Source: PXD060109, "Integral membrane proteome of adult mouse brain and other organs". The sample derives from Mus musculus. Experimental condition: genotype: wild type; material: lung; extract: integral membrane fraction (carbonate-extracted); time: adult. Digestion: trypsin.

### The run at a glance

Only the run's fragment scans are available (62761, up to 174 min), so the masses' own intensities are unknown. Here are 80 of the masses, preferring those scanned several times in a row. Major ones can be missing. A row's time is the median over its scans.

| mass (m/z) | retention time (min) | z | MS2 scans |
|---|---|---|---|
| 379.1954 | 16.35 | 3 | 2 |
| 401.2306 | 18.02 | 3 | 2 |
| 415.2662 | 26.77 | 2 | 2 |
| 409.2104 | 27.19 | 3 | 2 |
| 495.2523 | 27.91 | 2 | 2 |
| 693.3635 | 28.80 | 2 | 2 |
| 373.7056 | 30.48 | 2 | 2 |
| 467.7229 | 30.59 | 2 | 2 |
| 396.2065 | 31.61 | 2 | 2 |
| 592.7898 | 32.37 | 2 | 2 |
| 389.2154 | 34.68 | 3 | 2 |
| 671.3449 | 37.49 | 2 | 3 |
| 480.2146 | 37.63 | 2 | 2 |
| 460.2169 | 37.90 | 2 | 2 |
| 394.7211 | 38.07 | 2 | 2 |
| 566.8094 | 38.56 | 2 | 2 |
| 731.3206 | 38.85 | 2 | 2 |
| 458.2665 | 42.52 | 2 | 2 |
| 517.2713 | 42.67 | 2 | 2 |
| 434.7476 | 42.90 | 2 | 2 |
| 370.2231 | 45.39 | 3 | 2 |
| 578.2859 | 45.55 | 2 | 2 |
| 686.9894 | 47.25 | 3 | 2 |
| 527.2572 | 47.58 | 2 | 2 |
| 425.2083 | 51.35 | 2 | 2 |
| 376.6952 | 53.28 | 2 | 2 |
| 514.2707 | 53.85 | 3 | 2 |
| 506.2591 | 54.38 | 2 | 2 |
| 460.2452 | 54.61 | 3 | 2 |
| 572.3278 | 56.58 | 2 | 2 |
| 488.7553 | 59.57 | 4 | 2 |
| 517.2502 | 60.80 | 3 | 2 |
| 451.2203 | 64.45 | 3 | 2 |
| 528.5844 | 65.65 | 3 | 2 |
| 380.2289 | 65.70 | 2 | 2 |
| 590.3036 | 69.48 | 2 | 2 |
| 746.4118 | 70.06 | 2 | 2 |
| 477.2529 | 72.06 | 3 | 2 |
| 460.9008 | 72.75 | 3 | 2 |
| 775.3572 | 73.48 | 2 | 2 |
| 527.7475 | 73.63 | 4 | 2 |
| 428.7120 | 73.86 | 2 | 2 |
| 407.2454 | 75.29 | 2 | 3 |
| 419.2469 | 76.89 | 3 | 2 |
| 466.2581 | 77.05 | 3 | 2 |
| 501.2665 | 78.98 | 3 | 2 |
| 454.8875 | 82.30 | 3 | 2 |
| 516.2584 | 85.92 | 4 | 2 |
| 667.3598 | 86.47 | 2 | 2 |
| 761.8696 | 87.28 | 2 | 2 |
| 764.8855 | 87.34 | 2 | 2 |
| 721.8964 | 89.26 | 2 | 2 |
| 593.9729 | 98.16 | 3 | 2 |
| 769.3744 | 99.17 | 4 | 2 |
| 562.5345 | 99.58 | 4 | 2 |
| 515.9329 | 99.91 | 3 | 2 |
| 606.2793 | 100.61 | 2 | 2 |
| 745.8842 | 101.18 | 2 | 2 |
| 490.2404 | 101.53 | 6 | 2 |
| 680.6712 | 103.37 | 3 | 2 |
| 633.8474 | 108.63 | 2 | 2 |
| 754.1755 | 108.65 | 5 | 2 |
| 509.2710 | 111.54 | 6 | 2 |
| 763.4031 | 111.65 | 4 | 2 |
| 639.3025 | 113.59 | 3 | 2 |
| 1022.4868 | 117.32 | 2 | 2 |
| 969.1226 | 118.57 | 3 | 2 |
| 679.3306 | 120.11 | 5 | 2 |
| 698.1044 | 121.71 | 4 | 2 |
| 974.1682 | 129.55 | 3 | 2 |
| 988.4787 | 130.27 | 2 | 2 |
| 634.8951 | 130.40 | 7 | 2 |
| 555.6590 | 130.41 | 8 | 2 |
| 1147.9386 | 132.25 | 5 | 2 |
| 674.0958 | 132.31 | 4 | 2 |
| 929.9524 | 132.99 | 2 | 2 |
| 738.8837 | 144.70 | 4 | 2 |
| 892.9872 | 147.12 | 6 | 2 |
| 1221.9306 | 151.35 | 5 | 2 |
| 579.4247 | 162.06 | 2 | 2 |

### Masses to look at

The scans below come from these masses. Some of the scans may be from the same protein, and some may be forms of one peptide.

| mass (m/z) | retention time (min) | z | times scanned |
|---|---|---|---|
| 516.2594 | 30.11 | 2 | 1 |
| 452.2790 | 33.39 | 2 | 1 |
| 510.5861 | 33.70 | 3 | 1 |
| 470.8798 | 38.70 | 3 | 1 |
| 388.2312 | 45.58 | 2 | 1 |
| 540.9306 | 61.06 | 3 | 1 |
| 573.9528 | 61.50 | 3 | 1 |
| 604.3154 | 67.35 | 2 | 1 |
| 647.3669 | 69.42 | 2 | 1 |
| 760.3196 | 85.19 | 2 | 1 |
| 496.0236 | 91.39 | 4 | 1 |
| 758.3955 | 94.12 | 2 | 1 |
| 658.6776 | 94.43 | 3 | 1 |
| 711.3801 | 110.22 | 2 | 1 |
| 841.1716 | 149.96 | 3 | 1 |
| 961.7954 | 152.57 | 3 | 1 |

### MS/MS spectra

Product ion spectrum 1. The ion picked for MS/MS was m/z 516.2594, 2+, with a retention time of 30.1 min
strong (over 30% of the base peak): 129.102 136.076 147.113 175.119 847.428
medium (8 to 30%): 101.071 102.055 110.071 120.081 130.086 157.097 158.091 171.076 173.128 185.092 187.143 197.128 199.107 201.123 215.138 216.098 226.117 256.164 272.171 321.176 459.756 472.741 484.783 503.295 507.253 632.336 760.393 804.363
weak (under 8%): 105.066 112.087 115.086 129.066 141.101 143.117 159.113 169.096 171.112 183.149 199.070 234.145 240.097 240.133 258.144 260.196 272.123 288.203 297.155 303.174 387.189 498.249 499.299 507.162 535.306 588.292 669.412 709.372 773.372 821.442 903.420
Sequence: SPSQESIGAR, probability 0.99
Fragment assignments:
175.119  y1
847.428  y8
157.097  a2
185.092  b2
102.055  Imm-E
632.336  y6
503.295  y5
101.071  Imm-Q
472.741  y9^2+
760.393  y7
507.253  precursor-H2O^2+
158.091  y1-NH3
240.133  SIG-H2O internal
303.174  y3
258.144  SIG internal
272.123  b3
112.087  Imm-R-NH3
387.189  ESIG internal

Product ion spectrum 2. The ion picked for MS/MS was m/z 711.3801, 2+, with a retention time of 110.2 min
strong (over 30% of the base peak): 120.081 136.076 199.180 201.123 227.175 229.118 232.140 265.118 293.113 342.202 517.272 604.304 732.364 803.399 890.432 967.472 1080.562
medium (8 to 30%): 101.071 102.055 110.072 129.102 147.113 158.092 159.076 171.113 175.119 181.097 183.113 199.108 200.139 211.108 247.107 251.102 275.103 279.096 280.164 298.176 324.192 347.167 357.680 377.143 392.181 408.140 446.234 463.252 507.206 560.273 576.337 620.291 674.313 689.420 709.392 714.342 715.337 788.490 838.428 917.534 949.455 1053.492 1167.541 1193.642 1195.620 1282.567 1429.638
Sequence: EVLLEETNSFLK, probability 0.99
Fragment assignments:
201.123  a2
229.118  b2
967.472  y8
342.202  b3
120.081  Imm-F
1080.562  y9
838.428  y7
129.102  y1-H2O
1193.642  y10
324.192  b3-H2O
709.392  y6
147.113  y1
211.108  b2-H2O
102.055  a1
949.455  y8-H2O
Likely also present: EYIPTVFDNYSAQSAVDGR/3 at m/z 711.34, with y1 175.119, y2 232.140, b2 293.113, y3 347.167, y4 446.234, y5 517.272, y6 604.304, y7 732.364, y8 803.399, y9 890.432, y10 1053.492, y11 1167.541, y12 1282.567, y13 1429.638

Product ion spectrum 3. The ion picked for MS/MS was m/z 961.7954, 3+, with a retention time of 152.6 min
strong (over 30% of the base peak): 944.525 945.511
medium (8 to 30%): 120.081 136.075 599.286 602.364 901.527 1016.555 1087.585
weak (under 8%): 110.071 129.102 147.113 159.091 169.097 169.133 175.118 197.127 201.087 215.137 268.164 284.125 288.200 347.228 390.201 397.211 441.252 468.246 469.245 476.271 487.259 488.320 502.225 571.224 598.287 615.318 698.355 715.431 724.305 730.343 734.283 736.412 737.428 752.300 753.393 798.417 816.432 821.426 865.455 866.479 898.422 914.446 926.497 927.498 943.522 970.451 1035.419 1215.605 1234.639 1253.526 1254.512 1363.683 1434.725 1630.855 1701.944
Sequence: GGC[+57.0215]GSGLYPDAFAPVAEFADWINSIIR, probability 0.99
Fragment assignments:
120.081  Imm-F
1087.585  y9
1016.555  y8
901.527  y7
602.364  y5
136.075  Imm-Y
175.118  y1
1234.639  y10
1434.725  y12
268.164  APV internal
159.091  Imm-W
1253.526  b13
1363.683  y11
1630.855  y14
752.300  b8
571.224  b7-H2O
288.200  y2
734.283  b8-H2O
1035.419  b11
502.225  PDAFA internal
284.125  PDA internal
724.305  a8
488.320  y4

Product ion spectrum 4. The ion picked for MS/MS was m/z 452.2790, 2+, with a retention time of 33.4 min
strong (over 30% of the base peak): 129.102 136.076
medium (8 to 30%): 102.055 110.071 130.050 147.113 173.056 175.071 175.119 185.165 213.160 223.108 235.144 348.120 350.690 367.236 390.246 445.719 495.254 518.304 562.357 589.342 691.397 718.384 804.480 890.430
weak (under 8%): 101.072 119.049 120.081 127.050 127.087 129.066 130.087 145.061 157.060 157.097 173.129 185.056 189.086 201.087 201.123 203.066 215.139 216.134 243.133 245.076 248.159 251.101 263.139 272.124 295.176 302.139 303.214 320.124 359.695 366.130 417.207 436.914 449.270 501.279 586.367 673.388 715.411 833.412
Sequence: VLELSSKK, probability 0.99
Fragment assignments:
129.102  y1-H2O
185.165  a2
691.397  y6
804.480  y7
213.160  b2
102.055  Imm-E
147.113  y1
562.357  y5
130.087  y1-NH3
449.270  y4
673.388  y6-H2O
216.134  y4-H2O^2+

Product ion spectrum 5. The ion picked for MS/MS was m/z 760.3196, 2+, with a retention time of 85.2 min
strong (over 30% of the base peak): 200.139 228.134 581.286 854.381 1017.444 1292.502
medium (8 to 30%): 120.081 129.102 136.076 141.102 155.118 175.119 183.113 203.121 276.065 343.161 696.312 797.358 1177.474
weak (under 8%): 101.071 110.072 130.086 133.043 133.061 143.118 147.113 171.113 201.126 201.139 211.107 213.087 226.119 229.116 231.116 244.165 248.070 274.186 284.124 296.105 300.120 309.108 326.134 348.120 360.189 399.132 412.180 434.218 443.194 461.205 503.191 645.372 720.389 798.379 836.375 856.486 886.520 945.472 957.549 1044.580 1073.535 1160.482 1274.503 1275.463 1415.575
Sequence: NIDC[+57.0215]YGTDFC[+57.0215]VR, probability 0.99
Fragment assignments:
200.139  a2
854.381  y7
1292.502  y10
1017.444  y8
581.286  y4
228.134  b2
1177.474  y9
175.119  y1
136.076  Imm-Y
343.161  b3
696.312  y5
276.065  DC[+57.0215] internal
797.358  y6
120.081  Imm-F
434.218  y3
836.375  y7-H2O
133.043  Imm-C(cam)
326.134  b3-NH3
274.186  y2
211.107  b2-NH3
1274.503  y10-H2O
248.070  DC[+57.0215]-CO internal
229.116  ID internal
503.191  b4

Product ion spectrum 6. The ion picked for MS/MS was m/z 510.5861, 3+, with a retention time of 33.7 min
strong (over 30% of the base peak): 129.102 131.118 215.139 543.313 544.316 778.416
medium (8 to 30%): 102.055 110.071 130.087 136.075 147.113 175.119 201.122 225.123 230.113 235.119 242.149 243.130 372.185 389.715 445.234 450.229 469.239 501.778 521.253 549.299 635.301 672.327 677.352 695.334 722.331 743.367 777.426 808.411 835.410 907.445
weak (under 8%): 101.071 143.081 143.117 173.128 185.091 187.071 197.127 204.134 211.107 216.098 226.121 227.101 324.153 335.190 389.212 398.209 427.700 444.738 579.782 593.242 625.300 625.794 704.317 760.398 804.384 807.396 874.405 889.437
Sequence: KDQPPELSNGESTK, probability 0.99
Fragment assignments:
129.102  y1-H2O
722.331  y7
147.113  y1
695.334  b6
235.119  b4^2+
469.239  b4
130.087  y1-NH3
635.301  y6
521.253  y5
835.410  y8
372.185  b3
102.055  Imm-E
808.411  b7
101.071  Imm-Q
226.121  b2-H2O
335.190  y3
227.101  b2-NH3
579.782  y11^2+
324.153  PPE internal
704.317  y7-H2O

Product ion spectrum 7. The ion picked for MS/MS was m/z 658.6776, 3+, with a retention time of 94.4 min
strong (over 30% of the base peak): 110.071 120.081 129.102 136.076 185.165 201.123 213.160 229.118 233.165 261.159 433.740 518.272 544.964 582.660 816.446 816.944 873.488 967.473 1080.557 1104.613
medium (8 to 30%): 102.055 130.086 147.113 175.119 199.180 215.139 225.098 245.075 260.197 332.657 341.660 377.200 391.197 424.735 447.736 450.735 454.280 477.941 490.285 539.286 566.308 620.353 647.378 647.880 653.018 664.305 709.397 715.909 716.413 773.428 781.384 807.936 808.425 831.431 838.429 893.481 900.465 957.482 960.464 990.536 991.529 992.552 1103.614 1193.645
Against scan 2, the neutral mass is about 552.27 Da heavier. The peaks in common include scan 2's y1, y7, y8, y9 and y10. Shifted by that mass: that scan's b2 to 781.384 (b7 here).
Sequence: HSAEKEVLLEETNSFLK, probability 0.99
Fragment assignments:
110.071  Imm-H
129.102  y1-H2O
120.081  Imm-F
967.473  y8
1080.557  y9
147.113  y1
838.429  y7
831.431  y14-NH3^2+
130.086  y1-NH3
225.098  b2
664.305  b6-H2O
447.736  b8^2+
391.197  b7^2+
781.384  b7
332.657  b6-H2O^2+
1193.645  y10
260.197  y2
341.660  b6^2+
102.055  Imm-E

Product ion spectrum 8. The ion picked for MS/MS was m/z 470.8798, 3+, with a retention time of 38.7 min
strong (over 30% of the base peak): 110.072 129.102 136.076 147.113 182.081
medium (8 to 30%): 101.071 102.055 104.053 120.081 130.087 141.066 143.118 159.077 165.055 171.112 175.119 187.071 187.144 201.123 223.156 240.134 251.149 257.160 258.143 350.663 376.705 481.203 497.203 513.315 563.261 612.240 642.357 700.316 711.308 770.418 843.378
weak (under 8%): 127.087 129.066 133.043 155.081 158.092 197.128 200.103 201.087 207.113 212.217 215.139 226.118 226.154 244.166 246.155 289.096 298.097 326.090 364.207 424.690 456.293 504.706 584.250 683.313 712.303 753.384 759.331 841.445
Sequence: HLDDMVHC[+57.0215]QQK, probability 0.99
Fragment assignments:
110.072  Imm-H
129.102  y1-H2O
147.113  y1
251.149  b2
223.156  a2
481.203  b4
101.071  Imm-Q
130.087  y1-NH3
700.316  y5
104.053  Imm-M
563.261  y4
711.308  b6
612.240  b5
257.160  y2-H2O
350.663  y5^2+
258.143  y2-NH3
683.313  a6
504.706  b8^2+
424.690  b7^2+
133.043  Imm-C(cam)
584.250  a5

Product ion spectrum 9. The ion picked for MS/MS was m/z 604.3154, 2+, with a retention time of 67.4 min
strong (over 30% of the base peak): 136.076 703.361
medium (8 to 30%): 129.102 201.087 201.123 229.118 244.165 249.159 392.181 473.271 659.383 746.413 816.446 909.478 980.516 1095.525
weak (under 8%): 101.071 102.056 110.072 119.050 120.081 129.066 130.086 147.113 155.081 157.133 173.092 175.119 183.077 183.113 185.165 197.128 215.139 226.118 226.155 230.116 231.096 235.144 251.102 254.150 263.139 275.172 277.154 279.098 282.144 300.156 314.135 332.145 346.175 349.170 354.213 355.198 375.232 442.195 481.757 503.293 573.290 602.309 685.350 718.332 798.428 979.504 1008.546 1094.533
Sequence: LDYLTETQPK, probability 0.99
Fragment assignments:
136.076  Imm-Y
703.361  y6
244.165  y2
229.118  b2
201.123  a2
249.159  YL-CO internal
129.102  y1-H2O
392.181  b3
816.446  y7
473.271  y4
979.504  y8
602.309  y5
147.113  y1
251.102  DY-CO internal
355.198  y3-NH3
231.096  TE internal
226.155  y2-H2O
101.071  Imm-Q
1094.533  y9
277.154  YL internal
279.098  DY internal
197.128  LT-H2O internal
354.213  y3-H2O
685.350  y6-H2O
314.135  TET-H2O internal
226.118  QP internal
215.139  LT internal
332.145  TET internal
798.428  y7-H2O
130.086  y1-NH3
102.056  Imm-E

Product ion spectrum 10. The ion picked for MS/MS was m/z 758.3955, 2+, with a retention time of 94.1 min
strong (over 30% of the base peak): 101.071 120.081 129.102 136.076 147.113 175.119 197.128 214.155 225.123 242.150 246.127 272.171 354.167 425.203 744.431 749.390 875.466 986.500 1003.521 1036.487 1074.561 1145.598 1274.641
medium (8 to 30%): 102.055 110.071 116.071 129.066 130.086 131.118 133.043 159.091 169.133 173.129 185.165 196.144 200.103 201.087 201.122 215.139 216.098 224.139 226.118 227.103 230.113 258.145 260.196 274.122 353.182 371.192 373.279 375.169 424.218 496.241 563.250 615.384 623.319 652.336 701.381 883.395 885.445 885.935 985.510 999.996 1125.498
Sequence: QLEAAQMENQLLK, probability 0.99
Fragment assignments:
129.102  y1-H2O
214.155  a2
749.390  precursor-H2O^2+
354.167  b3-NH3
875.466  y7
1274.641  y11
1074.561  y9
425.203  b4-NH3
147.113  y1
242.150  b2
225.123  b2-NH3
1145.598  y10
1003.521  y8
101.071  a1
744.431  y6
986.500  y8-NH3
102.055  Imm-E
224.139  b2-H2O
371.192  b3
615.384  y5
260.196  y2
353.182  b3-H2O
201.087  EA internal
130.086  y1-NH3
496.241  b5-NH3
424.218  b4-H2O
1125.498  b10-H2O
985.510  y8-H2O
200.103  AQ internal
373.279  y3
623.319  b6-H2O
883.395  b8-H2O

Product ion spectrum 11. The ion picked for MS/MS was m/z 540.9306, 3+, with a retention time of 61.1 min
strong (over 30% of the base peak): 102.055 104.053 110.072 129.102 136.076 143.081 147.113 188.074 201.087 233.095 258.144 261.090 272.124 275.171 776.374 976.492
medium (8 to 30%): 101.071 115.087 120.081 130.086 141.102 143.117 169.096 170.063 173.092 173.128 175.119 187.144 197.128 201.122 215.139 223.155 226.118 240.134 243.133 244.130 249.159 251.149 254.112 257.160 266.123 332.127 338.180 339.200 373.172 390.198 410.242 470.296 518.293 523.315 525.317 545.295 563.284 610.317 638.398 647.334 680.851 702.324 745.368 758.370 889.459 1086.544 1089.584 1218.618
Sequence: MEAAELSLEEKDQK, probability 0.99
Fragment assignments:
233.095  a2
104.053  Imm-M
129.102  y1-H2O
976.492  y8
261.090  b2
272.124  EAA internal
102.055  Imm-E
258.144  y2-NH3
201.087  EA internal
143.081  AA internal
147.113  y1
776.374  y6
275.171  y2
889.459  y7
257.160  y2-H2O
115.087  AA-CO internal
647.334  y5
130.086  y1-NH3
173.092  EA-CO internal
215.139  EL-CO internal
332.127  b3
1089.584  y9
680.851  y12^2+
518.293  y4
390.198  y3
173.128  LS-CO internal
545.295  y9^2+
201.122  LS internal
254.112  EAA-H2O internal
101.071  Imm-Q
243.133  EL internal
244.130  KD internal
1218.618  y10
745.368  y13^2+
758.370  y6-H2O
373.172  y3-NH3

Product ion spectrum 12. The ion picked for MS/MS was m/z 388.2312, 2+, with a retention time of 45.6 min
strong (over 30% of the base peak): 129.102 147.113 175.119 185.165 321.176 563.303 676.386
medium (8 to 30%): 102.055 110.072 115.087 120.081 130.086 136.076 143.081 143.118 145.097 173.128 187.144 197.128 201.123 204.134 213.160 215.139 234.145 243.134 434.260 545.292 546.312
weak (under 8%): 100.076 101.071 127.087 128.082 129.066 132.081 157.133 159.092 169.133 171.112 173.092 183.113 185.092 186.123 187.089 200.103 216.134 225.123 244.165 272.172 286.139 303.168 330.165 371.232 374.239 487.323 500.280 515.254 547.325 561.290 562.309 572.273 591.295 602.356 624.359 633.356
Compared with scan 4, this peptide measures about 128.10 Da lighter. Shared peaks include scan 4's b2 and y1. Moved by the same mass: scan 4's y4 to 321.176 (y3 here), y5 to 434.260 (y4 here), y6 to 563.303 (y5 here), y7 to 676.386 (y6 here).
Sequence: VLELSSK, probability 0.99
Fragment assignments:
185.165  a2
563.303  y5
129.102  y1-H2O
676.386  y6
321.176  y3
147.113  y1
234.145  y2
434.260  y4
545.292  y5-H2O
213.160  b2
201.123  LS internal
130.086  y1-NH3
243.134  LE internal
215.139  LE-CO internal
173.128  LS-CO internal
102.055  Imm-E
216.134  y2-H2O
303.168  y3-H2O
225.123  LE-H2O internal
183.113  LS-H2O internal
330.165  ELS internal

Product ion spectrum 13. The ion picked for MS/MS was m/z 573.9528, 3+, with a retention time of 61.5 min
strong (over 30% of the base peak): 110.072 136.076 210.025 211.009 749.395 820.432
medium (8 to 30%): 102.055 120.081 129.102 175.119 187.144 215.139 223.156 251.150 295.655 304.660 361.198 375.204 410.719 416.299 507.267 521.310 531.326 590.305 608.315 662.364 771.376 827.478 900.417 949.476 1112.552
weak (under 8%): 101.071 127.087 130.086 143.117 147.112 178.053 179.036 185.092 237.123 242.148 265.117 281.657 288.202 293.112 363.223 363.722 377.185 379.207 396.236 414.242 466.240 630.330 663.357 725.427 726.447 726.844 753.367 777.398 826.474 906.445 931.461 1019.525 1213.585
Sequence: HLQQTYEASMDKLR, probability 0.99
Fragment assignments:
136.076  Imm-Y
820.432  y7
749.395  y6
110.072  Imm-H
608.315  b5
949.476  y8
251.150  b2
416.299  y3
175.119  y1
590.305  b5-H2O
531.326  y4
223.156  a2
662.364  y5
102.055  Imm-E
900.417  b7
771.376  b6
295.655  b5-H2O^2+
507.267  b4
375.204  y6^2+
361.198  b3-H2O
410.719  y7^2+
304.660  b5^2+
101.071  Imm-Q
753.367  b6-H2O
379.207  b3
293.112  YE internal
931.461  y8-H2O
1213.585  y10
242.148  LQ internal
726.844  y12-NH3^2+
377.185  b6-H2O^2+
265.117  TY internal
288.202  y2
466.240  y8-H2O^2+
237.123  TY-CO internal

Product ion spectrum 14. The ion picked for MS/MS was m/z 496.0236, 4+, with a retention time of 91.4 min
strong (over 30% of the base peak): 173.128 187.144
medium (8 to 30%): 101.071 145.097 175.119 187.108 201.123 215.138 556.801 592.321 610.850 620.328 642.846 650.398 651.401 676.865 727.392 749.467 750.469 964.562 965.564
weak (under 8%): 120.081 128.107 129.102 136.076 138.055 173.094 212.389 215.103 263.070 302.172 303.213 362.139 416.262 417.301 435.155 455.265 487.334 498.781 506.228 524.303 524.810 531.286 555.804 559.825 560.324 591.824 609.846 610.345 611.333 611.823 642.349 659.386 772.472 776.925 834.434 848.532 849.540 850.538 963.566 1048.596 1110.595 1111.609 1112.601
Sequence: TLVDVTLENSHIKDQIR, probability 0.99
Fragment assignments:
187.144  a2
727.392  y12^2+
101.071  Imm-Q
215.138  b2
676.865  y11^2+
620.328  y10^2+
175.119  y1
611.333  b6-H2O
555.804  y9^2+
659.386  y5
772.472  y6
834.434  y14^2+
416.262  y3
776.925  y13^2+
642.349  y5-NH3
611.823  y10-NH3^2+
531.286  y4
1110.595  y9
498.781  y8^2+
455.265  y7^2+
Likely also present: TVTAM[+15.9949]DVVYALKR/3 at m/z 494.94, with b2 201.123, b3 302.172, y2 303.213, y4 487.334, y5 650.398, y6 749.467, y7 848.532, y8 963.566

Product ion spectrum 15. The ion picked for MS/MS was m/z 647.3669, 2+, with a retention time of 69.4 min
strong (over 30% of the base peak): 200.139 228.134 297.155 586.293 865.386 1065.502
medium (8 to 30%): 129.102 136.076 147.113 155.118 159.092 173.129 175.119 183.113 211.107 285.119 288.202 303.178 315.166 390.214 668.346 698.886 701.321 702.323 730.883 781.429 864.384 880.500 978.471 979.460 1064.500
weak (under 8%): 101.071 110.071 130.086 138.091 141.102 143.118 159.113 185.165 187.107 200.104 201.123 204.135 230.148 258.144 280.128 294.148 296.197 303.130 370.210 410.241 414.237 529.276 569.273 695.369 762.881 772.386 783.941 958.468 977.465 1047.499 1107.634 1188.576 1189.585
Sequence: SVQVVLGAHDLR, probability 0.98
Fragment assignments:
297.155  b3-H2O
315.166  b3
175.119  y1
781.429  y7
880.500  y8
668.346  y6
288.202  y2
101.071  Imm-Q
159.113  a2
414.237  b4
187.107  b2
1107.634  y10
110.071  Imm-H
Likely also present: NLSIYDGPEQR/2 at m/z 646.32, with b2 228.134, y2 303.178, y4 529.276, y5 586.293, y6 701.321, y7 864.384, y8 977.465, y9 1064.500

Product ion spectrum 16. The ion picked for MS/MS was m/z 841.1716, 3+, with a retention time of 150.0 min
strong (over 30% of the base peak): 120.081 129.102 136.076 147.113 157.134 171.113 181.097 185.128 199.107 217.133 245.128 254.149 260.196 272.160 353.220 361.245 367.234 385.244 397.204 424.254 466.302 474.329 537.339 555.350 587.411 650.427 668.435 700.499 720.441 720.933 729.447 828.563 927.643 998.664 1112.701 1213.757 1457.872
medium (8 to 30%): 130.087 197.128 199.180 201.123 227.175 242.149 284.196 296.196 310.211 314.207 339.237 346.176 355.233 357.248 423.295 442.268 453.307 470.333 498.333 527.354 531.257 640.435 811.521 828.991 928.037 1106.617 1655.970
Sequence: ALSLLGLPTPTPFTNAVQLLLTLK, probability 0.99
Fragment assignments:
537.339  b6-H2O
199.107  PT internal
729.447  y13^2+
828.563  y7
367.234  b4-H2O
1457.872  y13
361.245  y3
474.329  y4
171.113  LG internal
555.350  b6
254.149  b3-H2O
385.244  b4
1213.757  y11
272.160  b3
668.435  b7
217.133  PF-CO internal
185.128  b2
157.134  a2
147.113  y1
1112.701  y10
587.411  y5
120.081  Imm-F
700.499  y6
998.664  y9
260.196  y2
129.102  y1-H2O
650.427  b7-H2O
720.933  y13-NH3^2+
245.128  PF internal
720.441  y13-H2O^2+
181.097  PT-H2O internal
314.207  LSL internal
227.175  LL internal
199.180  LL-CO internal
531.257  PFTNA internal
201.123  LS internal
355.233  QLL internal
1655.970  y15
296.196  LSL-H2O internal
242.149  QL internal
527.354  a6
130.087  y1-NH3
470.333  a5
498.333  b5
640.435  a7
284.196  LLG internal
346.176  TPF internal
811.521  y7-NH3
357.248  a4

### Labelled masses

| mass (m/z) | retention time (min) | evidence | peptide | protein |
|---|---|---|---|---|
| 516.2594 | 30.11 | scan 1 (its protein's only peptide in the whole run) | SPSQESIGAR | Caskin2 (rests on one peptide) |
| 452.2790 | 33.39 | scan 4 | VLELSSKK | Myzap |
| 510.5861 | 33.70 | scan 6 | KDQPPELSNGESTK | Myzap |
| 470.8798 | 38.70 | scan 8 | HLDDMVHC[+57.0215]QQK | Myzap |
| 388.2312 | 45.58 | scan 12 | VLELSSK | Myzap |
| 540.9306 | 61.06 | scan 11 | MEAAELSLEEKDQK | Myzap |
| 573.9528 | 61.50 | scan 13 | HLQQTYEASMDKLR | Myzap |
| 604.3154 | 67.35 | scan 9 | LDYLTETQPK | Myzap |
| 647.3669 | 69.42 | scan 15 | SVQVVLGAHDLR | Elane |
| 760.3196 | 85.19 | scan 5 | NIDC[+57.0215]YGTDFC[+57.0215]VR | Mboat7 |
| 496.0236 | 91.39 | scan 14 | TLVDVTLENSHIKDQIR | Myzap |
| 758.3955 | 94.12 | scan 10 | QLEAAQMENQLLK | Myzap |
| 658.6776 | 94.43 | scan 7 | HSAEKEVLLEETNSFLK | Myzap |
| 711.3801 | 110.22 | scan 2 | EVLLEETNSFLK | Myzap |
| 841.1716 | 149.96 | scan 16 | ALSLLGLPTPTPFTNAVQLLLTLK | Mboat7 |
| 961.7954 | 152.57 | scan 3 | GGC[+57.0215]GSGLYPDAFAPVAEFADWINSIIR | Elane |

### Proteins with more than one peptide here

- Scans 2, 4, 6, 7, 8, 9, 10, 11, 12, 13 and 14: 11 peptides of Myocardial zonula adherens protein (Myzap, Q3UIJ9). These scans cover residues 52-65, 177-207, 212-224, 260-276, 285-298, 355-365, 409-418 and 456-463 of its 466 residues.
- Scans 3 and 15: 2 peptides of Neutrophil elastase (Elane, Q3UP87). These scans cover residues 78-89 and 221-247 of its 265 residues.
- Scans 5 and 16: 2 peptides of Membrane-bound acylglycerophosphatidylinositol O-acyltransferase MBOAT7 (Mboat7, Q8CHK3). These scans cover residues 88-111 and 301-312 of its 473 residues.